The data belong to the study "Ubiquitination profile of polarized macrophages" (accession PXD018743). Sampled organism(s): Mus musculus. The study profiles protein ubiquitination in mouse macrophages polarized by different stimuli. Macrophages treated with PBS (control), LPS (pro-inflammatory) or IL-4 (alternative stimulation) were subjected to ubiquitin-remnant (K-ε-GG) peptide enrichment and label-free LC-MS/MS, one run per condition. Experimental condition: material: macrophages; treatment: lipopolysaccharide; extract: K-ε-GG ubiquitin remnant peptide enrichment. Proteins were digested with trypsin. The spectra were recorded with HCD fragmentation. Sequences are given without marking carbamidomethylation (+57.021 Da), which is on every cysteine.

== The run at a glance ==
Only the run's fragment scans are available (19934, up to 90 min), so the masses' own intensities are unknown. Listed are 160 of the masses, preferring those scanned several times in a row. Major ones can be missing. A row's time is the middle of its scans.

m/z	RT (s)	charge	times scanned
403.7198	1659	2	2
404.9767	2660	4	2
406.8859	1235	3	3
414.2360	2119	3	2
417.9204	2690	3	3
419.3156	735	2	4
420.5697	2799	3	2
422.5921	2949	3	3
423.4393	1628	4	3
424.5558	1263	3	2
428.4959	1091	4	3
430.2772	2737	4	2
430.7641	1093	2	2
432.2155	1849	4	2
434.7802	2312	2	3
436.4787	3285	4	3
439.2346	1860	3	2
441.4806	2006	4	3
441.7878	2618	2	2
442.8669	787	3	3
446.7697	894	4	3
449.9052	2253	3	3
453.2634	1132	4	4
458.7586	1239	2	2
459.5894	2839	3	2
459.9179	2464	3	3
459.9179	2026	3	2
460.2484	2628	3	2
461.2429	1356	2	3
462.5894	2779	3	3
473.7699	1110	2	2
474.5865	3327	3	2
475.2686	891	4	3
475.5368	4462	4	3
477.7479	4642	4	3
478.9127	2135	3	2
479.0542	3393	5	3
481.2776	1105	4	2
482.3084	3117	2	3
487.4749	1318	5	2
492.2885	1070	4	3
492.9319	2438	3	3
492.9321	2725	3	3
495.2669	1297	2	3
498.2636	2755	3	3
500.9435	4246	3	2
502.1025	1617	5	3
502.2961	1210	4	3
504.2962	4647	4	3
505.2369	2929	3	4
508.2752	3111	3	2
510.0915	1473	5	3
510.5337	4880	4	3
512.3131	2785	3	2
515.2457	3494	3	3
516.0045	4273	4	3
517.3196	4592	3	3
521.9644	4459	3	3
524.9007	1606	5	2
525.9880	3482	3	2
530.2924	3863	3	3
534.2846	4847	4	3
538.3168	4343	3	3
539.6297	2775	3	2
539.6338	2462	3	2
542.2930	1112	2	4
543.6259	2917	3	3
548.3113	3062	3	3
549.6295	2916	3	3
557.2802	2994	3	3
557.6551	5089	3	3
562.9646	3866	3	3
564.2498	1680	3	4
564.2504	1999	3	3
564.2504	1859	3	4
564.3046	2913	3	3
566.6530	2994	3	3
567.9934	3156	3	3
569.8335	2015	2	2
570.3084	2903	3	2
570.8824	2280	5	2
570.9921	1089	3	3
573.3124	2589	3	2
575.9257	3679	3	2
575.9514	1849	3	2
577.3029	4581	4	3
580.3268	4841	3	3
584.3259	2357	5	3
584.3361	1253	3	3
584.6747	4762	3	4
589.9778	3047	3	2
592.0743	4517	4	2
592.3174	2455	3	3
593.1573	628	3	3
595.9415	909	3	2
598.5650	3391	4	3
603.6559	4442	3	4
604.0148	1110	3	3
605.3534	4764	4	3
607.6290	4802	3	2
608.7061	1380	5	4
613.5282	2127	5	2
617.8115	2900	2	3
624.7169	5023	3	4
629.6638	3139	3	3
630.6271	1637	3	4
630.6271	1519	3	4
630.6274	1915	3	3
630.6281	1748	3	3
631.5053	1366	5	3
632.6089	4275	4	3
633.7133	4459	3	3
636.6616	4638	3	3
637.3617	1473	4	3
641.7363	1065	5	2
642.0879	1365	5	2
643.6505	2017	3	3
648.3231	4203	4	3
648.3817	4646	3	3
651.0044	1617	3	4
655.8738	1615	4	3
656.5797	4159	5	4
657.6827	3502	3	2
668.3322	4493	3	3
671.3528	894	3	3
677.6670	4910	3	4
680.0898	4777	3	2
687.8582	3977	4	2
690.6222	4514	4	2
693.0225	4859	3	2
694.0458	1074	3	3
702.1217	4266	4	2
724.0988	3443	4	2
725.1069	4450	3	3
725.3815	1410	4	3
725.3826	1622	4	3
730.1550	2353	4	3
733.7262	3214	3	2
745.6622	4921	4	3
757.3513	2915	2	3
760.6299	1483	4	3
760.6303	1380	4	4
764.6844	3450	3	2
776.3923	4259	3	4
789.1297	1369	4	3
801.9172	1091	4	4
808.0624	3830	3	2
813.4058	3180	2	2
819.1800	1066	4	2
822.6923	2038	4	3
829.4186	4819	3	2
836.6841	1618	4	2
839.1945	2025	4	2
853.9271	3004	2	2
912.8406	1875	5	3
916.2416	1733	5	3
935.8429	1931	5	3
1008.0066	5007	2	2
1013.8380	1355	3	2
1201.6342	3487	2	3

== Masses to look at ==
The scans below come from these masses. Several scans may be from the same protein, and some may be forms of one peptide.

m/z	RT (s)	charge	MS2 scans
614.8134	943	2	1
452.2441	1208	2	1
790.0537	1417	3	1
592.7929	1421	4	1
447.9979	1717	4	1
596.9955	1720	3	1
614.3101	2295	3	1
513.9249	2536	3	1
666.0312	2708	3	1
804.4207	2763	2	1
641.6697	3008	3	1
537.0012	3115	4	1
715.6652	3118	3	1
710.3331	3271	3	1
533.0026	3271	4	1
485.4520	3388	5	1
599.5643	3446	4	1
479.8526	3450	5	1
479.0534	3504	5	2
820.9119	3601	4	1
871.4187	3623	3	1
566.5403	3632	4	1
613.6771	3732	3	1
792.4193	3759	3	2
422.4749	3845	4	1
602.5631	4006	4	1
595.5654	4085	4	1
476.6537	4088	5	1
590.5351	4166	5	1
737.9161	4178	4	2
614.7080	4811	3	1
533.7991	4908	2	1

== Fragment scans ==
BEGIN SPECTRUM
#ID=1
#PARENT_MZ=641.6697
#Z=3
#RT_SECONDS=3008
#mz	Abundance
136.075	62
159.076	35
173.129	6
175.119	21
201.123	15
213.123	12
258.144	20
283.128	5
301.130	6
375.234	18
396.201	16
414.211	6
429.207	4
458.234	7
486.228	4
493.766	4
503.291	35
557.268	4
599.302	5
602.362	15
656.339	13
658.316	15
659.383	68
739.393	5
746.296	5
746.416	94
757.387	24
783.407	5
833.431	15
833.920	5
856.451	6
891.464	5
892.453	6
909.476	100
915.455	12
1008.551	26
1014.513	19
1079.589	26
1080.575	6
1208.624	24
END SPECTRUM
Leading candidate: SAVTGGK[GG]EAVYSGVQSLR
Confidence: 0.99
Source protein: Zinc finger CCCH-type antiviral protein 1 (Zc3hav1, Q3UPF5)
Annotation:
- y8, 909.476
- y7, 746.416
- y6, 659.383
- Y immonium, 136.075
- y4, 503.291
- b2, 159.076
- y9, 1008.551
- y10, 1079.589
- y11, 1208.624
- y1, 175.119
- b3, 258.144
- b10, 1014.513
- y3, 375.234
- y5, 602.362
- internal-VT, 201.123
- y15²⁺, 833.431
- b9, 915.455
- b9²⁺, 458.234
- y8-NH3, 892.453
- internal-VT-CO, 173.129
- y8-H2O, 891.464
- internal-GGK[GG]E, 486.228
- internal-GK[GG]E, 429.207

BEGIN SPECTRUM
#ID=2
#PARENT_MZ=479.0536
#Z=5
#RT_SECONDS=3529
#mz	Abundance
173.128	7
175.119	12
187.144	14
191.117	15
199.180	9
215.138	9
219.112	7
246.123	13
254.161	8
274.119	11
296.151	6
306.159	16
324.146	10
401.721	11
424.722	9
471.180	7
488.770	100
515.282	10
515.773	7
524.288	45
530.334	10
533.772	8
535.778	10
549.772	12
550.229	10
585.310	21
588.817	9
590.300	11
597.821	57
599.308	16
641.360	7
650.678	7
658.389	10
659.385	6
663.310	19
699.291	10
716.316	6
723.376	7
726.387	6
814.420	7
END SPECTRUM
Leading candidate: HWM[Oxidation]LDKLTGVFAPRPSTGPHK
Confidence: 0.99
Source protein: Small ribosomal subunit protein eS4 (Rps4x, P62702)
Annotation:
- y9²⁺, 488.770
- y11²⁺, 597.821
- y10²⁺, 524.288
- b10²⁺, 599.308
- y3²⁺, 191.117
- internal-LT-CO, 187.144
- b9²⁺, 549.772
- b10-H2O²⁺, 590.300
- b5, 699.291
- b2, 324.146
- y10-H2O²⁺, 515.282
- y11-H2O²⁺, 588.817
- internal-LT, 215.138
- internal-PR, 254.161
- internal-FA, 219.112
- y7, 723.376
- b3, 471.180
- y10-NH3²⁺, 515.773
- a2, 296.151
- y14²⁺, 726.387

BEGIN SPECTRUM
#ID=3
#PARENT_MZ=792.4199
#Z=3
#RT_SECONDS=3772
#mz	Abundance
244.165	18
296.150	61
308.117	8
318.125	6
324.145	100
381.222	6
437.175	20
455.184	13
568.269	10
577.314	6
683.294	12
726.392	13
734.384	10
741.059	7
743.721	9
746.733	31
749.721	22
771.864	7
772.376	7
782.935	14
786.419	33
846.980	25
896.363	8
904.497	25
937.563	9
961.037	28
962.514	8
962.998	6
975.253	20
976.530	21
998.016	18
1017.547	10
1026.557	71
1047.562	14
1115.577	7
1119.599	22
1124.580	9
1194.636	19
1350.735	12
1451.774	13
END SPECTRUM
Compared with scan 2, the neutral mass is about 15.99 Da lighter. Recurring here: scan 2's b2 and y14²⁺. Shifted by that mass: that scan's b3 to 455.184, b5 to 683.294.
Leading candidate: HWMLDKLTGVFAPRPSTGPHK
Confidence: 0.99
Source protein: Small ribosomal subunit protein eS4 (Rps4x, P62702)
Annotation:
- b2, 324.145
- y19²⁺, 1026.557
- a2, 296.150
- precursor-H2O³⁺, 786.419
- y20³⁺, 746.733
- y18²⁺, 961.037
- y17²⁺, 904.497
- y16²⁺, 846.980
- y20²⁺, 1119.599
- y9, 976.530
- b3-H2O, 437.175
- y11, 1194.636
- b18²⁺, 998.016
- y15²⁺, 782.935
- y10, 1047.562
- b3, 455.184
- y14, 1451.774
- y14²⁺, 726.392
- b5, 683.294
- y13, 1350.735
- b4, 568.269
- y19-H2O²⁺, 1017.547
- internal-WM, 318.125
- y3, 381.222

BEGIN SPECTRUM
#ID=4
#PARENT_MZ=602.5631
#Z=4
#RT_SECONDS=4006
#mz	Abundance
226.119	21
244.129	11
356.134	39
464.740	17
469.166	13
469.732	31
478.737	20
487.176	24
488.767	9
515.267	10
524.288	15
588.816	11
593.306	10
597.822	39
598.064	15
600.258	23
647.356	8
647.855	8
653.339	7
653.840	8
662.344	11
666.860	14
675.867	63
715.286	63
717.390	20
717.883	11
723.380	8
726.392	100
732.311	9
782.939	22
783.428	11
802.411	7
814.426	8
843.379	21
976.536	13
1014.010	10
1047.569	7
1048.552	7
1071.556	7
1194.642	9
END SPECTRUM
Compared with scan 3, this peptide measures about 31.99 Da heavier. Recurring here: scan 3's y9, y10, y11, y14²⁺ and y15²⁺. Shifted by that mass, divided by the ion's charge: scan 3's b2 to 356.134, b3 to 487.176, b4 to 600.258, b5 to 715.286, b18²⁺ to 1014.010.
Leading candidate: HW[Dioxidation]MLDKLTGVFAPRPSTGPHK
Confidence: 0.90
Source protein: Small ribosomal subunit protein eS4 (Rps4x, P62702)
Annotation:
- y14²⁺, 726.392
- y13²⁺, 675.867
- b5, 715.286
- y11²⁺, 597.822
- b2, 356.134
- b7-H2O²⁺, 469.732
- b3, 487.176
- b4, 600.258
- y15²⁺, 782.939
- b6, 843.379
- y14-H2O²⁺, 717.390
- b7²⁺, 478.737
- precursor-H2O⁴⁺, 598.064
- y10²⁺, 524.288
- y13-H2O²⁺, 666.860
- b3-H2O, 469.166
- y9, 976.536
- y14-NH3²⁺, 717.883
- internal-DK, 244.129
- y11-H2O²⁺, 588.816
- b18²⁺, 1014.010
- y9²⁺, 488.767
- y11, 1194.642
- y7, 723.380
- y12²⁺+i, 647.855
- y12²⁺, 647.356
- y10, 1047.569

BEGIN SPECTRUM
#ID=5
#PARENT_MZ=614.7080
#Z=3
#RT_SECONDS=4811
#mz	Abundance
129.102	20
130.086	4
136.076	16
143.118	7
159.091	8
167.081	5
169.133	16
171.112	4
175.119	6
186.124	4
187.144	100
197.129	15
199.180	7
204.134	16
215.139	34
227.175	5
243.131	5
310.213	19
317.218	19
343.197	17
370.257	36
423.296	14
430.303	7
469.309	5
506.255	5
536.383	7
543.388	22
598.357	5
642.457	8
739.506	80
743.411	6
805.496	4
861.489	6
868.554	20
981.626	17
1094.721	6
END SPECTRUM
Leading candidate: TLQYK[GG]LLEPVLLLGK
Confidence: 0.99
Source protein: Small ribosomal subunit protein uS9 (Rps16, P14131)
Annotation:
- a2, 187.144
- y7, 739.506
- y7²⁺, 370.257
- b2, 215.139
- y5, 543.388
- y1-H2O, 129.102
- y8, 868.554
- y3, 317.218
- internal-PVL, 310.213
- b3, 343.197
- y9, 981.626
- y2, 204.134
- Y immonium, 136.076
- b2-H2O, 197.129
- internal-PVLL, 423.296
- y6, 642.457
- internal-LL-CO, 199.180
- internal-LG-CO, 143.118
- y4, 430.303
- internal-PVLLL, 536.383
- y10, 1094.721
- b6, 861.489
- internal-LL, 227.175
- b4, 506.255
- internal-K[GG]LLE, 598.357
- y13-H2O²⁺, 805.496
- y1-NH3, 130.086
- y2-H2O, 186.124
- internal-LG, 171.112

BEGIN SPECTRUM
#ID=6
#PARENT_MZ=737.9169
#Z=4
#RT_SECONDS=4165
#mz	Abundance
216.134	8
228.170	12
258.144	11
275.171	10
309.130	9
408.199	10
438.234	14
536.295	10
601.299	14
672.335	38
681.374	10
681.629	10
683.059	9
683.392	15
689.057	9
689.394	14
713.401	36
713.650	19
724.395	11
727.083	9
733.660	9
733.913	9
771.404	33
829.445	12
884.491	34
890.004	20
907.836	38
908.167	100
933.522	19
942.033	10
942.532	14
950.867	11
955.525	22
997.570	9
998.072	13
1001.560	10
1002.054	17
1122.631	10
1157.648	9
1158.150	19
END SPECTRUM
Leading candidate: VKGGGHVAQIYAIRQSISKALVAYYQK
Confidence: 0.99
Source protein: Small ribosomal subunit protein uS9 (Rps16, P14131)
Annotation:
- y25³⁺+i, 908.167
- y25³⁺, 907.836
- y5, 672.335
- y7, 884.491
- y6, 771.404
- y8, 955.525
- b17²⁺, 890.004
- b18²⁺, 933.522
- y20²⁺+i, 1158.150
- y17²⁺+i, 1002.054
- y4, 601.299
- y3, 438.234
- b20³⁺+i, 689.394
- b19²⁺+i, 998.072
- b2, 228.170
- y2-NH3, 258.144
- y17²⁺, 1001.560
- y2, 275.171
- b6, 536.295
- precursor-NH3⁴⁺+i, 733.913
- b19²⁺, 997.570
- y20²⁺, 1157.648
- precursor-NH3⁴⁺, 733.660
- b20³⁺, 689.057
- internal-GGGH, 309.130
- internal-SK, 216.134

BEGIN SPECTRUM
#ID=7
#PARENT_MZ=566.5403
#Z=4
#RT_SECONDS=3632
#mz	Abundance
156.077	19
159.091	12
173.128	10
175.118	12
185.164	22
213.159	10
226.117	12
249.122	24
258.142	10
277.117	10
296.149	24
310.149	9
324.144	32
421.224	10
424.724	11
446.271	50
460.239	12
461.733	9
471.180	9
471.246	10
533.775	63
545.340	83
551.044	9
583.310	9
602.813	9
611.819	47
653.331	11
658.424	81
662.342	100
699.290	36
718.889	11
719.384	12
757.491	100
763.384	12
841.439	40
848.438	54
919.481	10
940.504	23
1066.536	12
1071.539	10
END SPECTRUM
Against scan 2, the neutral mass is about 128.10 Da lighter. Recurring here: scan 2's b2, b3 and b5. Moved by the same mass, divided by the ion's charge: scan 2's y9²⁺ to 424.724 (y8²⁺ here), y10²⁺ to 460.239 (y9²⁺ here), y11²⁺ to 533.775 (y10²⁺ here), y14²⁺ to 662.342 (y13²⁺ here).
Leading candidate: HWM[Oxidation]LDKLTGVFAPRPSTGPH
Confidence: 0.99
Source protein: Small ribosomal subunit protein eS4 (Rps4x, P62702)
Annotation:
- y13²⁺, 662.342
- y10²⁺, 533.775
- y8, 848.438
- y12²⁺, 611.819
- b5, 699.290
- b2, 324.144
- a2, 296.149
- y1, 156.077
- W immonium, 159.091
- y9²⁺, 460.239
- y10, 1066.536
- b6-CH4SO, 763.384
- y13-H2O²⁺, 653.331
- y14²⁺, 718.889
- y8²⁺, 424.724
- y9, 919.481
- b7-H2O²⁺, 461.733
- b3, 471.180
- y12-H2O²⁺, 602.813
- y3, 310.149
- y11²⁺, 583.310

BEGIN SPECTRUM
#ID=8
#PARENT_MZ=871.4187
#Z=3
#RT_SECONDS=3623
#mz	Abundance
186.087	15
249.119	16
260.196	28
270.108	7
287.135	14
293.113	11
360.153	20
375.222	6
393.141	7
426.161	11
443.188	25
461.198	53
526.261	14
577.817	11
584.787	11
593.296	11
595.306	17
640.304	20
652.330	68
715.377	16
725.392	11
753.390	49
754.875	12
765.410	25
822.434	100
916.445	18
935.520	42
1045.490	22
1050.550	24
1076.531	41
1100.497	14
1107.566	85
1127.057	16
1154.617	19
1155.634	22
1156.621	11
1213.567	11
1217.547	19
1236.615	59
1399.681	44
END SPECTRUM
Leading candidate: SSGQTPGK[GG]ENIYEGDLGLGGYDLK
Confidence: 0.99
Source protein: Sodium/hydrogen exchanger 9 (Slc9a9, Q8BZ00)
Annotation:
- y8, 822.434
- y11, 1107.566
- y6, 652.330
- y12, 1236.615
- b5, 461.198
- internal-PGK[GG]ENI, 753.390
- y13, 1399.681
- y9, 935.520
- y19²⁺, 1076.531
- y2, 260.196
- b5-H2O, 443.188
- y7, 765.410
- y10, 1050.550
- b4, 360.153
- internal-PGK[GG]EN, 640.304
- y5, 595.306
- y20²⁺, 1127.057
- internal-GQ, 186.087
- internal-PGK[GG]E, 526.261
- internal-GQT, 287.135
- b10, 1100.497
- b11, 1213.567
- internal-YE, 293.113
- internal-GGYD, 393.141
- y3, 375.222

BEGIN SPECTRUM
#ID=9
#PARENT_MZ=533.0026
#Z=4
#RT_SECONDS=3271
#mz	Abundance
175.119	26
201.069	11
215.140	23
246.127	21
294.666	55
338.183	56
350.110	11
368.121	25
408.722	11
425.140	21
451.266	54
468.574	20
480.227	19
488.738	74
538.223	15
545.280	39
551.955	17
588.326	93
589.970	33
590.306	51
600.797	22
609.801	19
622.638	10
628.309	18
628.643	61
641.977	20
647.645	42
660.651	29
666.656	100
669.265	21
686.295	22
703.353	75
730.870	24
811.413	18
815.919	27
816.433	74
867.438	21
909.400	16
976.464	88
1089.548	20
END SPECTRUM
Leading candidate: MDDHGLK[GG]EICLDHLYR
Confidence: 0.99
Source protein: Zinc finger CCCH-type antiviral protein 1 (Zc3hav1, Q3UPF5)
Annotation:
- y15³⁺, 666.656
- y4, 588.326
- y7, 976.464
- y5, 703.353
- y7²⁺, 488.738
- y6, 816.433
- y2, 338.183
- y4²⁺, 294.666
- y3, 451.266
- y13³⁺+i, 590.306
- y8²⁺, 545.280
- y13³⁺, 589.970
- y12²⁺, 815.919
- y1, 175.119
- internal-DDH, 368.121
- y10²⁺, 730.870
- y9-H2O²⁺, 600.797
- internal-DDHG, 425.140
- b6, 669.265
- y8, 1089.548
- y9²⁺, 609.801
- y7-NH3²⁺, 480.227
- y14³⁺, 628.309
- y6²⁺, 408.722

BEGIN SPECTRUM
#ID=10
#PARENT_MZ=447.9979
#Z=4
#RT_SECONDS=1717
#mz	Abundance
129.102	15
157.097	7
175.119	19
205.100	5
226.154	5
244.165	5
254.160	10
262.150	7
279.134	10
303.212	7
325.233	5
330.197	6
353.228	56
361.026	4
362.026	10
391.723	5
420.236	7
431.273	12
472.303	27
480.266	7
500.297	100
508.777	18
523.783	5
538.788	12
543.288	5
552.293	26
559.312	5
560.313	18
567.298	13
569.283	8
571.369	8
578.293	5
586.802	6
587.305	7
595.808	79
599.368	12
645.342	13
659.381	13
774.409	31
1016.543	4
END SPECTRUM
Leading candidate: RPVFVSSK[GG]DVEQKR
Confidence: 0.99
Source protein: Zinc finger CCCH-type antiviral protein 1 (Zc3hav1, Q3UPF5)
Annotation:
- b4, 500.297
- y9²⁺, 595.808
- b3, 353.228
- y6, 774.409
- a4, 472.303
- y8²⁺, 552.293
- y1, 175.119
- y4, 560.313
- y7²⁺, 508.777
- y10²⁺, 645.342
- y5, 659.381
- b5, 599.368
- y3, 431.273
- b2, 254.160
- a5, 571.369
- y9-H2O²⁺+i, 587.305
- y2, 303.212
- y5²⁺, 330.197
- y9-H2O²⁺, 586.802
- y4-NH3, 543.288
- a3, 325.233
- y7, 1016.543

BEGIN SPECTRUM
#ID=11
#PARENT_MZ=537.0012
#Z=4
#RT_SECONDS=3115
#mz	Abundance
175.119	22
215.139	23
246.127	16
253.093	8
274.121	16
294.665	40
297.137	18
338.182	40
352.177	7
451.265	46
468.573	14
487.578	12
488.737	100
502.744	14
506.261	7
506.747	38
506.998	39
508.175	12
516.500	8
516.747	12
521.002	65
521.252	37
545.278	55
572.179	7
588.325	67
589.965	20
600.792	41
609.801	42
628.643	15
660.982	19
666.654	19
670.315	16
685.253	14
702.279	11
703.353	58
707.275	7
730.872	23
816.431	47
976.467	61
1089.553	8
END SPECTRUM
Relative to scan 9, this peptide measures about 15.99 Da heavier. The peaks in common include that scan's y7, y7²⁺, y8, y8²⁺, y9²⁺, y10²⁺, y13³⁺ and y15³⁺. Moved by the same mass: that scan's b6 to 685.253.
Leading candidate: M[Oxidation]DDHGLK[GG]EICLDHLYR
Confidence: 0.99
Source protein: Zinc finger CCCH-type antiviral protein 1 (Zc3hav1, Q3UPF5)
Annotation:
- y7²⁺, 488.737
- y4, 588.325
- precursor-CH4SO⁴⁺, 521.002
- y7, 976.467
- y5, 703.353
- y8²⁺, 545.278
- y6, 816.431
- y3, 451.265
- y9²⁺, 609.801
- y9-H2O²⁺, 600.792
- y2, 338.182
- y4²⁺, 294.665
- precursor-CH4SO⁴⁺+i, 521.252
- y10²⁺, 730.872
- y1, 175.119
- y13³⁺, 589.965
- y15³⁺, 666.654
- internal-IC-CO, 246.127
- internal-IC, 274.121
- b6, 685.253
- b5-CH4SO, 508.175
- y10³⁺, 487.578
- internal-DH, 253.093
- y8, 1089.553
- b5, 572.179
- y5²⁺, 352.177

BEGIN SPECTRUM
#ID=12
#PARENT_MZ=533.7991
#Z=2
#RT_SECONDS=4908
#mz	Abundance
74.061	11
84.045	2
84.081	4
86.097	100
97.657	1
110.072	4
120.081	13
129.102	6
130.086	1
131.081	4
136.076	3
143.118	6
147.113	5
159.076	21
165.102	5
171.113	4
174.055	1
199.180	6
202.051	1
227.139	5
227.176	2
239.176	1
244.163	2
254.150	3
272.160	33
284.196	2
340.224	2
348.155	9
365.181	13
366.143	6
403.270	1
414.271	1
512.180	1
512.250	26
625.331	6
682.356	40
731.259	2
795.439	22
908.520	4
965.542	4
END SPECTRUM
Leading candidate: TGLLGIFW[Dioxidation]K
Confidence: 0.90
Source protein: Protein kish-A (Tmem167a, Q9CR64)
Annotation:
- L/I immonium, 86.097
- y5, 682.356
- b3, 272.160
- y3, 512.250
- y6, 795.439
- b2, 159.076
- y2, 365.181
- F immonium, 120.081
- a1, 74.061
- y2-NH3, 348.155
- internal-LL-CO, 199.180
- y1-H2O, 129.102
- y4, 625.331
- internal-FW[Dioxidation], 366.143
- internal-GL-CO, 143.118
- y1, 147.113
- K-NH3 immonium, 84.081
- y8, 965.542
- a2, 131.081
- y7, 908.520
- internal-GL, 171.113
- b3-H2O, 254.150
- internal-GLL, 284.196
- internal-LL, 227.176
- a3, 244.163
- y1-NH3, 130.086

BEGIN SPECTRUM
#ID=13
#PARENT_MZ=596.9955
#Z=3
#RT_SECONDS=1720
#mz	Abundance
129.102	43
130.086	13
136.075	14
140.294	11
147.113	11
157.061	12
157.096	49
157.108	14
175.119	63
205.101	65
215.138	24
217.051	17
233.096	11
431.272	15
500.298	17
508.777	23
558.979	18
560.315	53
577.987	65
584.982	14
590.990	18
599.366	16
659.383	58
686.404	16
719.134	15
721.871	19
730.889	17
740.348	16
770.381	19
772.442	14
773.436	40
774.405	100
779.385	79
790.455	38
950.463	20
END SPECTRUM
The same neutral mass as scan 10, at another charge and at about the same time. Shared peaks include scan 10's b4, b5, y1, y3, y4, y5, y6 and y7²⁺.
Leading candidate: RPVFVSSK[GG]DVEQKR
Confidence: 0.99
Source protein: Zinc finger CCCH-type antiviral protein 1 (Zc3hav1, Q3UPF5)
Annotation:
- y6, 774.405
- y1, 175.119
- y5, 659.383
- y4, 560.315
- b7, 773.436
- y7²⁺, 508.777
- precursor-H2O³⁺, 590.990
- b4, 500.298
- b5, 599.366
- b6, 686.404
- y3, 431.272
- y1-H2O, 157.108

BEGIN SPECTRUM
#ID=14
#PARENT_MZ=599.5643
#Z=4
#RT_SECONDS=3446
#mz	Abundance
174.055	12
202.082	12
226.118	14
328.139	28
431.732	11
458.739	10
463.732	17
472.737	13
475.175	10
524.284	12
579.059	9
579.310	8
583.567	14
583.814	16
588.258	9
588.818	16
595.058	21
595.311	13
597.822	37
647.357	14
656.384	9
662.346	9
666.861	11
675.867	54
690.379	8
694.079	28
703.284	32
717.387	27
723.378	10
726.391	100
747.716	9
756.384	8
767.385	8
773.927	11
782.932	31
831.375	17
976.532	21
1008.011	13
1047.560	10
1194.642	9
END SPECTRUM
Compared with scan 2, this peptide measures about 4.00 Da heavier. Shared peaks include that scan's y7, y10²⁺, y11²⁺ and y14²⁺. Moved by the same mass: scan 2's b2 to 328.139, b3 to 475.175, b5 to 703.284.
Leading candidate: HW[Trp->Kynurenin]M[Oxidation]LDKLTGVFAPRPSTGPHK
Confidence: 0.90
Source protein: Small ribosomal subunit protein eS4 (Rps4x, P62702)
Annotation:
- y14²⁺, 726.391
- y13²⁺, 675.867
- y11²⁺, 597.822
- b5, 703.284
- y15²⁺, 782.932
- b2, 328.139
- y14-H2O²⁺, 717.387
- y9, 976.532
- precursor-H2O⁴⁺, 595.058
- b6, 831.375
- b7-H2O²⁺, 463.732
- y11-H2O²⁺, 588.818
- precursor-CH4SO⁴⁺+i, 583.814
- precursor-CH4SO⁴⁺, 583.567
- y12²⁺, 647.357
- b18²⁺, 1008.011
- b7²⁺, 472.737
- precursor-NH3⁴⁺, 595.311
- y10²⁺, 524.284
- y8-NH3²⁺, 431.732
- y15-H2O²⁺, 773.927
- y13-H2O²⁺, 666.861
- y7, 723.378
- b3, 475.175
- y10, 1047.560
- b4, 588.258
- y11, 1194.642
- b6-CH4SO, 767.385

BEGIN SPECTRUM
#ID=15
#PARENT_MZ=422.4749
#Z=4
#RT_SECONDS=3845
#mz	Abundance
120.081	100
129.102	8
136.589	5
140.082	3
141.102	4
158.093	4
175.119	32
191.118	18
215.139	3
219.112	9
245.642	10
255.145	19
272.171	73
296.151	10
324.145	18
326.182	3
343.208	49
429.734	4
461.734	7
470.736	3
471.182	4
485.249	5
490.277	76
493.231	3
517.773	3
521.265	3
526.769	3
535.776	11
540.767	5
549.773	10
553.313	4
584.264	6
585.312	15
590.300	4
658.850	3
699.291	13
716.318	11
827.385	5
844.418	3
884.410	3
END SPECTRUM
Compared with scan 7, the neutral mass is about 576.26 Da lighter. Recurring here: that scan's b2, b3 and b5. Shifted by that mass, divided by the ion's charge: that scan's y8 to 272.171 (y2 here), y8²⁺ to 136.589 (y2²⁺ here), y10 to 490.277 (y4 here), y10²⁺ to 245.642 (y4²⁺ here).
Leading candidate: HWM[Oxidation]LDKLTGVFAPR
Confidence: 0.99
Source protein: Small ribosomal subunit protein eS4 (Rps4x, P62702)
Annotation:
- F immonium, 120.081
- y4, 490.277
- y2, 272.171
- y3, 343.208
- y1, 175.119
- y2-NH3, 255.145
- internal-FA-CO, 191.118
- b2, 324.145
- b5, 699.291
- a2, 296.151
- b9²⁺, 549.773
- y4²⁺, 245.642
- internal-FA, 219.112
- b7-H2O²⁺, 461.734
- b4, 584.264
- b6, 827.385
- y2²⁺, 136.589
- b9-H2O²⁺, 540.767
- b3, 471.182
- y1-NH3, 158.093
- b10-H2O²⁺, 590.300
- b7²⁺, 470.736
- internal-LT, 215.139
- b8²⁺, 521.265
- y3-NH3, 326.182

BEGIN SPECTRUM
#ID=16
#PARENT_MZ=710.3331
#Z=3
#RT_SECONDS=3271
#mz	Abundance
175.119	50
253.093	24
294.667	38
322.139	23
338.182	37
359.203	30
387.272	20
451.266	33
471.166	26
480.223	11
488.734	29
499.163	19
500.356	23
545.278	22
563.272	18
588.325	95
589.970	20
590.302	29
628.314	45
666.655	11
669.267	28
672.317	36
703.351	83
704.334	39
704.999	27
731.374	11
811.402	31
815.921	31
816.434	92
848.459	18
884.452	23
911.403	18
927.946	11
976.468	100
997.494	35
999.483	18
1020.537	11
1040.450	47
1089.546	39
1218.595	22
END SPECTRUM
Same neutral mass as scan 9, at another charge and at about the same time. The peaks in common include that scan's y7, y7²⁺, y8, y8²⁺, y12²⁺, y13³⁺, y14³⁺ and y15³⁺.
Leading candidate: MDDHGLK[GG]EICLDHLYR
Confidence: 0.99
Source protein: Zinc finger CCCH-type antiviral protein 1 (Zc3hav1, Q3UPF5)
Annotation:
- y7, 976.468
- y4, 588.325
- y6, 816.434
- y5, 703.351
- y1, 175.119
- b8, 1040.450
- y14³⁺, 628.314
- precursor-H2O³⁺, 704.334
- y8, 1089.546
- y4²⁺, 294.667
- y2, 338.182
- y3, 451.266
- y12²⁺, 815.921
- y13³⁺+i, 590.302
- y7²⁺, 488.734
- b6, 669.267
- a4, 471.166
- internal-DH, 253.093
- y13²⁺, 884.452
- y9, 1218.595
- y8²⁺, 545.278
- y13³⁺, 589.970
- b4, 499.163
- b7, 911.403
- y15²⁺, 999.483
- y7-NH3²⁺, 480.223
- y15³⁺, 666.655

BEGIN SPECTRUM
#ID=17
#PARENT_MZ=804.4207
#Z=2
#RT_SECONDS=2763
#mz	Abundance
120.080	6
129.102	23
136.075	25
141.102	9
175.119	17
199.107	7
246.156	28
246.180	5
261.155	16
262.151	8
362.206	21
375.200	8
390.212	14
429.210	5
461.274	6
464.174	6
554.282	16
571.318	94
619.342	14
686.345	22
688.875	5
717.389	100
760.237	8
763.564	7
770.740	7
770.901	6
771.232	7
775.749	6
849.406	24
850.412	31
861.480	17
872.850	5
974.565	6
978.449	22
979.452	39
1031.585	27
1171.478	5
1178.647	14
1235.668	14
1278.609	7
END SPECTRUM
Leading candidate: SSPTGFGIK[GG]SAVTGGK
Confidence: 0.99
Source protein: Zinc finger CCCH-type antiviral protein 1 (Zc3hav1, Q3UPF5)
Annotation:
- y14²⁺, 717.389
- y10, 1031.585
- y1-H2O, 129.102
- y4, 362.206
- y8, 861.480
- y3, 261.155
- y7, 619.342
- y11, 1178.647
- y12, 1235.668
- internal-GFGI, 375.200
- F immonium, 120.080
- y9, 974.565
- y5, 461.274

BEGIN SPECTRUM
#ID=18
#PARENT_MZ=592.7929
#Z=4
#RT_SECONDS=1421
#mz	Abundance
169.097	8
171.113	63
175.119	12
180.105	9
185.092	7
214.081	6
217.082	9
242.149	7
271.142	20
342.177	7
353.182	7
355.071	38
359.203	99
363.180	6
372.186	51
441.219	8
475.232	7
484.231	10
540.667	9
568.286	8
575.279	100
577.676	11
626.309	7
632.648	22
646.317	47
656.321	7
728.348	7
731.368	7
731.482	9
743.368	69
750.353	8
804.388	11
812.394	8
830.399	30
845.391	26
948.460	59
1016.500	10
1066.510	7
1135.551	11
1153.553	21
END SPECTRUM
Leading candidate: VAASGSPGK[GG]SSTHASVSPASEPSR
Confidence: 0.90
Source protein: Zinc finger CCCH-type antiviral protein 1 (Zc3hav1, Q3UPF5)
Annotation:
- y5, 575.279
- y3, 359.203
- y7, 743.368
- b2, 171.113
- y18²⁺, 948.460
- y7²⁺, 372.186
- y6, 646.317
- y8, 830.399
- y18³⁺, 632.648
- y1, 175.119
- b17-H2O²⁺, 804.388
- y10, 1016.500
- internal-SE, 217.082
- y3²⁺, 180.105
- y8-H2O, 812.394
- y15²⁺, 750.353
- internal-PA, 169.097
- y3-NH3, 342.177
- b3, 242.149
- internal-SP, 185.092
- y7-H2O²⁺, 363.180

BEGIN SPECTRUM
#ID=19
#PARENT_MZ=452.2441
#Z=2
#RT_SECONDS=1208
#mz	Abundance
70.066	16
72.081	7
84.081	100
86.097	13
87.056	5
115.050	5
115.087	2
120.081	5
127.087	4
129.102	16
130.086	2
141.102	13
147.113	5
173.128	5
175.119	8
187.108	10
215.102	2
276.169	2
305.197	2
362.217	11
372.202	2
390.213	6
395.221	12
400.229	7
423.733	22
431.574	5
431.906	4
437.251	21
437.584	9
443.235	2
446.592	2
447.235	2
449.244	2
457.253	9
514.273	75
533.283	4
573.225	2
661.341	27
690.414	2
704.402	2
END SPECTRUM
Leading candidate: K[GG]FGGPGAR
Confidence: 0.99
Source protein: Small ribosomal subunit protein uS9 (Rps16, P14131)
Annotation:
- y6, 514.273
- y7, 661.341
- P immonium, 70.066
- a2, 362.217
- y5, 457.253
- y1, 175.119
- y4, 400.229
- b2, 390.213
- F immonium, 120.081
- b3, 447.235
- precursor-H2O²⁺, 443.235
- b2-H2O, 372.202

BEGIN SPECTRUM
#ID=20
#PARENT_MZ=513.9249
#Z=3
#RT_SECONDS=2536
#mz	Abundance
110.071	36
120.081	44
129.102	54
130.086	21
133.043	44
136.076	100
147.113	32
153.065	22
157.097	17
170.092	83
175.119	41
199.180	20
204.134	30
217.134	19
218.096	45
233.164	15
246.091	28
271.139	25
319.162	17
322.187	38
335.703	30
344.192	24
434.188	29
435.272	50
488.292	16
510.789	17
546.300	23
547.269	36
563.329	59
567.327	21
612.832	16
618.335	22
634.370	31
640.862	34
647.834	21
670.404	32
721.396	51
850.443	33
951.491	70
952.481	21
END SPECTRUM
Leading candidate: NMTK[GG]TESAQLFR
Confidence: 0.99
Source protein: Sodium/hydrogen exchanger 9 (Slc9a9, Q8BZ00)
Annotation:
- y8, 951.491
- y4, 563.329
- y6, 721.396
- y3, 435.272
- a2, 218.096
- F immonium, 120.081
- y1, 175.119
- y2, 322.187
- y7, 850.443
- y5, 634.370
- b2, 246.091
- y4-NH3, 546.300

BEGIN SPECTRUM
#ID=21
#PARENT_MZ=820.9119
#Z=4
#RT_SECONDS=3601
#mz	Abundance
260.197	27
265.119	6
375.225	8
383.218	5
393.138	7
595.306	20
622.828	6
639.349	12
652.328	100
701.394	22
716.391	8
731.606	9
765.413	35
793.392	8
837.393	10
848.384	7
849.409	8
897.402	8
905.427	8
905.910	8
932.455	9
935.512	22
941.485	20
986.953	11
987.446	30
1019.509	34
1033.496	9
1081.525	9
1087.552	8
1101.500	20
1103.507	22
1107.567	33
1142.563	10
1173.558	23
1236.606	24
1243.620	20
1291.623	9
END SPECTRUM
Compared with scan 8, the neutral mass is about 668.38 Da heavier. Shared peaks include that scan's y2, y3, y5, y6, y7, y9, y11 and y12.
Leading candidate: LALDQK[GG]SSGQTPGKENIYEGDLGLGGYDLK
Confidence: 0.90
Source protein: Sodium/hydrogen exchanger 9 (Slc9a9, Q8BZ00)
Annotation:
- y6, 652.328
- y7, 765.413
- y19²⁺, 1019.509
- y11, 1107.567
- y2, 260.197
- y12, 1236.606
- b21²⁺, 1173.558
- y9, 935.512
- y5, 595.306
- b17²⁺, 941.485
- b11, 1243.620
- internal-PGKENI, 639.349
- b10, 1142.563
- b19²⁺, 1087.552
- y3, 375.225
- internal-GGYD, 393.138
- y7²⁺, 383.218

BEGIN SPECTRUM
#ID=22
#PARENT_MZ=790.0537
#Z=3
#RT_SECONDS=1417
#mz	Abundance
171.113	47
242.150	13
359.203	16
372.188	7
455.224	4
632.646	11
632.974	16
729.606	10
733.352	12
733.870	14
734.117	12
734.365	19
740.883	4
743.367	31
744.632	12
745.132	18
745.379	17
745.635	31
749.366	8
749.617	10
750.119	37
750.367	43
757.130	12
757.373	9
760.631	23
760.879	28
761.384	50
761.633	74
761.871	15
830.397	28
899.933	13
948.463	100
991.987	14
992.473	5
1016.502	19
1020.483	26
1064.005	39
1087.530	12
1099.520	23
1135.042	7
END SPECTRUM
Same neutral mass as scan 18, at another charge and at about the same time. The peaks in common include scan 18's b3, y3, y7, y7²⁺, y8, y10, y15²⁺ and y18²⁺.
Leading candidate: VAASGSPGK[GG]SSTHASVSPASEPSR
Confidence: 0.99
Source protein: Zinc finger CCCH-type antiviral protein 1 (Zc3hav1, Q3UPF5)
Annotation:
- y18²⁺, 948.463
- b16-H2O²⁺+i, 761.384
- b2, 171.113
- y15²⁺, 750.367
- y21²⁺, 1064.005
- y7, 743.367
- y8, 830.397
- b16-H2O²⁺, 760.879
- y20²⁺, 1020.483
- y22²⁺, 1099.520
- y10, 1016.502
- y3, 359.203
- y19²⁺, 991.987
- y17²⁺, 899.933
- b3, 242.150
- y11, 1087.530
- y22³⁺, 733.352
- y7²⁺, 372.188
- y23²⁺, 1135.042
- b6-H2O, 455.224

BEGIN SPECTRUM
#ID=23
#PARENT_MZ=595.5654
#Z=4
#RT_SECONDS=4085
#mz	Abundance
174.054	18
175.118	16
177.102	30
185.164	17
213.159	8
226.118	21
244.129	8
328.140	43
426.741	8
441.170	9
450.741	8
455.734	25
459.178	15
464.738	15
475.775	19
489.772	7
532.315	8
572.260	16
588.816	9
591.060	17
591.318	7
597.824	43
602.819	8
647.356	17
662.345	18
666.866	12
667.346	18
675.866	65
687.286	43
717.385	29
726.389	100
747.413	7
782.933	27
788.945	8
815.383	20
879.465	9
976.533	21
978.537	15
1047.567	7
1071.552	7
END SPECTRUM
Relative to scan 3, the neutral mass is about 3.99 Da heavier. Shared peaks include scan 3's y9, y10, y14²⁺ and y15²⁺. Moved by the same mass: that scan's b2 to 328.140, b3 to 459.178, b4 to 572.260, b5 to 687.286.
Leading candidate: HW[Trp->Kynurenin]MLDKLTGVFAPRPSTGPHK
Confidence: 0.90
Source protein: Small ribosomal subunit protein eS4 (Rps4x, P62702)
Annotation:
- y14²⁺, 726.389
- y13²⁺, 675.866
- b2, 328.140
- b5, 687.286
- y11²⁺, 597.824
- y14-H2O²⁺, 717.385
- y15²⁺, 782.933
- b7-H2O²⁺, 455.734
- y9, 976.533
- b6, 815.383
- y13-NH3²⁺, 667.346
- precursor-H2O⁴⁺, 591.060
- y12²⁺, 647.356
- b4, 572.260
- b7²⁺, 464.738
- b3, 459.178
- y13-H2O²⁺, 666.866
- y11-H2O²⁺, 588.816
- b3-H2O, 441.170
- internal-DK, 244.129
- y10, 1047.567

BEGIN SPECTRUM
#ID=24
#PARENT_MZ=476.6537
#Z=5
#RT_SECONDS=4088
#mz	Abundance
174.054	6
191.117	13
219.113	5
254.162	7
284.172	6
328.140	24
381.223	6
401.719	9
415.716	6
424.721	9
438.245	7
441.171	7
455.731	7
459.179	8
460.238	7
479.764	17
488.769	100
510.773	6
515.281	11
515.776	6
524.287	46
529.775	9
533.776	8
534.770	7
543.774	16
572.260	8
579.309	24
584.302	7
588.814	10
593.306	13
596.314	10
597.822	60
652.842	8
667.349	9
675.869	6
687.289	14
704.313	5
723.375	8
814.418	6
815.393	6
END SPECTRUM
The same neutral mass as scan 23, in a different charge state and at about the same time. Shared peaks include scan 23's b2, b3, b4, b5, b6, y11²⁺ and y13²⁺.
Leading candidate: HW[Trp->Kynurenin]MLDKLTGVFAPRPSTGPHK
Confidence: 0.90
Source protein: Small ribosomal subunit protein eS4 (Rps4x, P62702)
Annotation:
- y9²⁺, 488.769
- y11²⁺, 597.822
- y10²⁺, 524.287
- b2, 328.140
- y9-H2O²⁺, 479.764
- b9²⁺, 543.774
- b5, 687.289
- b10²⁺, 593.306
- y3²⁺, 191.117
- y10-H2O²⁺, 515.281
- y11-H2O²⁺, 588.814
- internal-PRPSTG, 596.314
- y13-NH3²⁺, 667.349
- b3, 459.179
- b4, 572.260
- y7, 723.375
- internal-PR, 254.162
- b3-H2O, 441.171
- b7-H2O²⁺, 455.731
- y4, 438.245
- b10-H2O²⁺, 584.302
- b9-H2O²⁺, 534.770
- y10-NH3²⁺, 515.776
- b6, 815.393
- y13²⁺, 675.869
- y3, 381.223
- y2, 284.172
- internal-FA, 219.113

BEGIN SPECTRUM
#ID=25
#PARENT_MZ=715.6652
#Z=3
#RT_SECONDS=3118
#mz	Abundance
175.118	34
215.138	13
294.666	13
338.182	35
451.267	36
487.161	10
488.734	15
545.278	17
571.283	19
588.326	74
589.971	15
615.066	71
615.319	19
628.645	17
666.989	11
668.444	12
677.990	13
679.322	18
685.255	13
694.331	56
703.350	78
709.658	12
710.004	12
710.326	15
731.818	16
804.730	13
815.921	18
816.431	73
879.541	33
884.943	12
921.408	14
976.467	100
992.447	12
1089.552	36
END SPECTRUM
Same neutral mass as scan 11, in a different charge state and at about the same time. The peaks in common include that scan's y4²⁺, y5, y6, y7, y7²⁺, y8, y8²⁺ and y13³⁺.
Leading candidate: M[Oxidation]DDHGLK[GG]EICLDHLYR
Confidence: 0.99
Source protein: Zinc finger CCCH-type antiviral protein 1 (Zc3hav1, Q3UPF5)
Annotation:
- y7, 976.467
- y5, 703.350
- y4, 588.326
- y6, 816.431
- precursor-CH4SO³⁺, 694.331
- y3, 451.267
- y8, 1089.552
- y2, 338.182
- y1, 175.118
- y12²⁺, 815.921
- y8²⁺, 545.278
- y13³⁺, 589.971
- y7²⁺, 488.734
- b6, 685.255
- y4²⁺, 294.666
- precursor-H2O³⁺, 709.658
- b8-CH4SO, 992.447

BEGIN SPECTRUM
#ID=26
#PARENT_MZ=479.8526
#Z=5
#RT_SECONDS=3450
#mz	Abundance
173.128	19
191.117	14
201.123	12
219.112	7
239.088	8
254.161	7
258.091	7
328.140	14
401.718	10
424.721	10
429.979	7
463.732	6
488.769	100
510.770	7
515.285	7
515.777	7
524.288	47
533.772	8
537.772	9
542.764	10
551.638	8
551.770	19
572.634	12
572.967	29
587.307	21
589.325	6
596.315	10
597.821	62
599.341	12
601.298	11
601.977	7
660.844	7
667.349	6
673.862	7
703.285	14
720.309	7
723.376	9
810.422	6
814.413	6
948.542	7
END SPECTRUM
Leading candidate: HW[Trp->Kynurenin]M[Oxidation]LDKLTGVFAPRPSTGPHK
Confidence: 0.40
Also possible: something else (prob. 0.60)
Source protein: Small ribosomal subunit protein eS4 (Rps4x, P62702), if the peptide is right
Annotation:
- y9²⁺, 488.769
- y11²⁺, 597.821
- y10²⁺, 524.288
- b9²⁺, 551.770
- y3²⁺, 191.117
- b5, 703.285
- b2, 328.140
- internal-PRPSTG, 596.315
- b9-H2O²⁺, 542.764
- y7, 723.376
- internal-PR, 254.161
- internal-FA, 219.112
- y10-NH3²⁺, 515.777
- y10-H2O²⁺, 515.285
- b7-H2O²⁺, 463.732
- y13-NH3²⁺, 667.349

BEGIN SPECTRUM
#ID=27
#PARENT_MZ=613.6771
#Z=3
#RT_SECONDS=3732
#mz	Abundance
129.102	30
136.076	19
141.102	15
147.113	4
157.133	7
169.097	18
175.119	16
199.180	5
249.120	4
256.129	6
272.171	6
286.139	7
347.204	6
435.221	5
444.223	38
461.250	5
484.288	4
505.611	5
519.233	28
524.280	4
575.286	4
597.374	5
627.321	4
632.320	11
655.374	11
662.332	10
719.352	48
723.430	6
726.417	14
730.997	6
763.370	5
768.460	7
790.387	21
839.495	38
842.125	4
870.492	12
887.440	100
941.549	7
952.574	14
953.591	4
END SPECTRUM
Leading candidate: AIGK[GG]LEIIPASLSCPR
Confidence: 0.99
Source protein: C-X-C motif chemokine 10 (Cxcl10, P17515)
Annotation:
- y8, 887.440
- y6, 719.352
- y8²⁺, 444.223
- b7, 839.495
- y4, 519.233
- y7, 790.387
- internal-PA, 169.097
- y1, 175.119
- internal-PA-CO, 141.102
- b8, 952.574
- b6, 726.417
- y5, 632.320
- a2, 157.133
- y2, 272.171
- internal-PAS, 256.129
- b5, 597.374
- y8-H2O²⁺, 435.221
- b4, 484.288

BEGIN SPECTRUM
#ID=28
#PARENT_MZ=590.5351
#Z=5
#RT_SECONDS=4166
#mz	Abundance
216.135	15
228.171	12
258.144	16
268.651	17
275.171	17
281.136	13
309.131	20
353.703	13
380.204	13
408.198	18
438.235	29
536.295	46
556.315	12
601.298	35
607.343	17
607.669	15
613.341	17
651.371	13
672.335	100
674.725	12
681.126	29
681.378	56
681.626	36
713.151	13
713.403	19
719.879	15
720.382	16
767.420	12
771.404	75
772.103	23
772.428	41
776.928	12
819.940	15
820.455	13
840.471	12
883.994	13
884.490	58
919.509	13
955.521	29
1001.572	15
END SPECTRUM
The same neutral mass as scan 6, in a different charge state and at about the same time. Recurring here: scan 6's b6, y2, y3, y4, y5, y6, y7 and y8.
Leading candidate: VKGGGHVAQIYAIRQSISKALVAYYQK
Confidence: 0.90
Source protein: Small ribosomal subunit protein uS9 (Rps16, P14131)
Annotation:
- y5, 672.335
- y6, 771.404
- y7, 884.490
- b6, 536.295
- y4, 601.298
- y8, 955.521
- y3, 438.235
- y20³⁺, 772.103
- internal-GGGH, 309.131
- y2, 275.171
- b6²⁺, 268.651
- y2-NH3, 258.144
- internal-SK, 216.135
- b8²⁺, 353.703
- b2, 228.171

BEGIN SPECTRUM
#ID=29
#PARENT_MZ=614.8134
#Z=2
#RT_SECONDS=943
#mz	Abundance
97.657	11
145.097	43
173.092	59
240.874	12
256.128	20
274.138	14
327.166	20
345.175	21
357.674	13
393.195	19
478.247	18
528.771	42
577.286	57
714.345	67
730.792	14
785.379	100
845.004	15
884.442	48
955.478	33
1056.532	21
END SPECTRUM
Leading candidate: TATAVAHCK[GG]R
Confidence: 0.99
Source protein: Small ribosomal subunit protein uS9 (Rps16, P14131)
Annotation:
- y5, 785.379
- y4, 714.345
- b2, 173.092
- y3, 577.286
- y6, 884.442
- a2, 145.097
- y8²⁺, 528.771
- y7, 955.478
- b4, 345.175
- y8, 1056.532
- b3-H2O, 256.128
- b4-H2O, 327.166
- y5²⁺, 393.195
- y7²⁺, 478.247
- b3, 274.138

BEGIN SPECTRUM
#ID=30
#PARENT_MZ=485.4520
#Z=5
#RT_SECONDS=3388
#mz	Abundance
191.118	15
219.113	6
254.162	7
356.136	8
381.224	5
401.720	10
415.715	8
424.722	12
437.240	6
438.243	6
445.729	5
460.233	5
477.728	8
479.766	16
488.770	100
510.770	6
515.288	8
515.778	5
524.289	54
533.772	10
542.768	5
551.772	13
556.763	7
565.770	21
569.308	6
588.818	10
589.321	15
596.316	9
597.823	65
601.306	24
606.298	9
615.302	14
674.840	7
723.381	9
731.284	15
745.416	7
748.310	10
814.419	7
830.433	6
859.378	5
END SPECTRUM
Compared with scan 4, the neutral mass is about 16.00 Da heavier. Shared peaks include scan 4's b2, y7, y9²⁺, y10²⁺ and y11²⁺. Shifted by that mass: that scan's b5 to 731.284, b6 to 859.378.
Leading candidate: HW[Dioxidation]M[Oxidation]LDKLTGVFAPRPSTGPHK
Confidence: 0.90
Source protein: Small ribosomal subunit protein eS4 (Rps4x, P62702)
Annotation:
- y9²⁺, 488.770
- y11²⁺, 597.823
- y10²⁺, 524.289
- b9²⁺, 565.770
- y9-H2O²⁺, 479.766
- y3²⁺, 191.118
- b5, 731.284
- y11-H2O²⁺+i, 589.321
- b10²⁺, 615.302
- y11-H2O²⁺, 588.818
- y7, 723.381
- internal-PRPSTG, 596.316
- b10-H2O²⁺, 606.298
- b2, 356.136
- y10-H2O²⁺, 515.288
- b7-H2O²⁺, 477.728
- internal-PR, 254.162
- b9-H2O²⁺, 556.763
- internal-FA, 219.113
- y4, 438.243
- y10-NH3²⁺, 515.778
- b6, 859.378
- y3, 381.224

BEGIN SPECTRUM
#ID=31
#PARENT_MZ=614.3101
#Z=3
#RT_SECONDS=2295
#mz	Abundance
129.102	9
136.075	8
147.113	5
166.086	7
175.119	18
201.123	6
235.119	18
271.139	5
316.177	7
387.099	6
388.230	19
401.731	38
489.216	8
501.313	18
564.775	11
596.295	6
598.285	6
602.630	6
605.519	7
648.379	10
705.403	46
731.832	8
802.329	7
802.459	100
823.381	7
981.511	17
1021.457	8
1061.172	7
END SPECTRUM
Leading candidate: HPVSCK[GG]DTPGFIVNR
Confidence: 0.99
Source protein: Hydroxyacyl-coenzyme A dehydrogenase, mitochondrial (Hadh, Q61425)
Annotation:
- y7, 802.459
- y6, 705.403
- y7²⁺, 401.731
- y3, 388.230
- y4, 501.313
- y1, 175.119
- b2, 235.119
- y5, 648.379
- b8-H2O, 1021.457
- b6, 823.381
- b3-H2O, 316.177

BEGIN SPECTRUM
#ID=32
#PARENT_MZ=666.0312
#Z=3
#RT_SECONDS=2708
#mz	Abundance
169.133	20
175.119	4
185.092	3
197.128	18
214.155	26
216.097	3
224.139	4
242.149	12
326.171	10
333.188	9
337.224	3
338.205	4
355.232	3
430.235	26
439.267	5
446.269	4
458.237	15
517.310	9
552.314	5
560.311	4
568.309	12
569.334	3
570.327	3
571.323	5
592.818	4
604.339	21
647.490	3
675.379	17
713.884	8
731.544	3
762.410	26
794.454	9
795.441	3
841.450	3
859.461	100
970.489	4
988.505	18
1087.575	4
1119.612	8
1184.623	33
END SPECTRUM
Leading candidate: QLLSQK[GG]PVEPSASAIASR
Confidence: 0.99
Source protein: Transcriptional-regulating factor 1 (Trerf1, Q8BXJ2)
Annotation:
- y9, 859.461
- y12, 1184.623
- y8, 762.410
- a2, 214.155
- y9²⁺, 430.235
- y6, 604.339
- internal-PV-CO, 169.133
- internal-PV, 197.128
- y10, 988.505
- y7, 675.379
- internal-SQK[GG], 458.237
- b2, 242.149
- internal-K[GG]PVE, 568.309
- internal-PVE, 326.171
- b6-H2O, 794.454
- y5, 517.310
- y3, 333.188
- y13²⁺, 713.884
- b9-H2O, 1119.612
- internal-LSQK[GG], 571.323
- b5-H2O, 552.314
- internal-K[GG]PV, 439.267
- b9-H2O²⁺, 560.311
- y4, 446.269
- b3-NH3, 338.205
- b2-H2O, 224.139
- y11, 1087.575
- y1, 175.119
- y10-H2O, 970.489
- y12²⁺, 592.818
- b3-H2O, 337.224
- b6-NH3, 795.441
- b3, 355.232
- internal-SQ, 216.097
- b5, 570.327
- y9-H2O, 841.450
- internal-PS, 185.092

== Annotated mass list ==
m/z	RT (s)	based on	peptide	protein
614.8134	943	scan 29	TATAVAHCK[GG]R	Rps16
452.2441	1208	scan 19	K[GG]FGGPGAR	Rps16
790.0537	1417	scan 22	VAASGSPGK[GG]SSTHASVSPASEPSR	Zc3hav1
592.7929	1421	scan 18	VAASGSPGK[GG]SSTHASVSPASEPSR	Zc3hav1
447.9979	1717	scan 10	RPVFVSSK[GG]DVEQKR	Zc3hav1
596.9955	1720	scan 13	RPVFVSSK[GG]DVEQKR	Zc3hav1
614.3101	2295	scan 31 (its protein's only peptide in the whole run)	HPVSCK[GG]DTPGFIVNR	Hadh (rests on one peptide)
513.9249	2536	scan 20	NMTK[GG]TESAQLFR	Slc9a9
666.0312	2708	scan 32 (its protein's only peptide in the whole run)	QLLSQK[GG]PVEPSASAIASR	Trerf1 (rests on one peptide)
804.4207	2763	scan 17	SSPTGFGIK[GG]SAVTGGK	Zc3hav1
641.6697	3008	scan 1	SAVTGGK[GG]EAVYSGVQSLR	Zc3hav1
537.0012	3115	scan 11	M[Oxidation]DDHGLK[GG]EICLDHLYR	Zc3hav1
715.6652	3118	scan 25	M[Oxidation]DDHGLK[GG]EICLDHLYR	Zc3hav1
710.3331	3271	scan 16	MDDHGLK[GG]EICLDHLYR	Zc3hav1
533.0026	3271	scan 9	MDDHGLK[GG]EICLDHLYR	Zc3hav1
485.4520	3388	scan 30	HW[Dioxidation]M[Oxidation]LDKLTGVFAPRPSTGPHK	Rps4x
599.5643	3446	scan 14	HW[Trp->Kynurenin]M[Oxidation]LDKLTGVFAPRPSTGPHK	Rps4x
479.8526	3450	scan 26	HW[Trp->Kynurenin]M[Oxidation]LDKLTGVFAPRPSTGPHK (only a guess)	Rps4x, if the peptide is right
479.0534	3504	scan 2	HWM[Oxidation]LDKLTGVFAPRPSTGPHK	Rps4x
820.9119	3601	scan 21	LALDQK[GG]SSGQTPGKENIYEGDLGLGGYDLK	Slc9a9
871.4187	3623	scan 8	SSGQTPGK[GG]ENIYEGDLGLGGYDLK	Slc9a9
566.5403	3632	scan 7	HWM[Oxidation]LDKLTGVFAPRPSTGPH	Rps4x
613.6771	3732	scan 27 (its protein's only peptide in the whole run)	AIGK[GG]LEIIPASLSCPR	Cxcl10 (rests on one peptide)
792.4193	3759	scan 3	HWMLDKLTGVFAPRPSTGPHK	Rps4x
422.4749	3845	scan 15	HWM[Oxidation]LDKLTGVFAPR	Rps4x
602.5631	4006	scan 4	HW[Dioxidation]MLDKLTGVFAPRPSTGPHK	Rps4x
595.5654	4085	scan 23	HW[Trp->Kynurenin]MLDKLTGVFAPRPSTGPHK	Rps4x
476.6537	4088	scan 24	HW[Trp->Kynurenin]MLDKLTGVFAPRPSTGPHK	Rps4x
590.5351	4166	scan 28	VKGGGHVAQIYAIRQSISKALVAYYQK	Rps16
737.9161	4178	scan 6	VKGGGHVAQIYAIRQSISKALVAYYQK	Rps16
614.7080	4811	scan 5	TLQYK[GG]LLEPVLLLGK	Rps16
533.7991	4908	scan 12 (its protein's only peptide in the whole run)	TGLLGIFW[Dioxidation]K	Tmem167a (rests on one peptide)

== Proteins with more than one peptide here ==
- Scans 1, 9, 10, 11, 13, 16, 17, 18, 22 and 25: 5 peptides of Zinc finger CCCH-type antiviral protein 1 (Zc3hav1, Q3UPF5). These scans cover residues 489-515, 548-571, 595-610 and 772-785 of its 946 residues.
- Scans 2, 3, 4, 7, 14, 15, 23, 24 and 30: 3 peptides of Small ribosomal subunit protein eS4 (Rps4x, P62702). These scans cover residues 17-37 of its 263 residues. Scan 26 may belong here too.
- Scans 5, 6, 19, 28 and 29: 4 peptides of Small ribosomal subunit protein uS9 (Rps16, P14131). These scans cover residues 18-27, 46-60, 72-98 and 131-138 of its 146 residues.
- Scans 8, 20 and 21: 3 peptides of Sodium/hydrogen exchanger 9 (Slc9a9, Q8BZ00). These scans cover residues 515-526 and 604-633 of its 644 residues.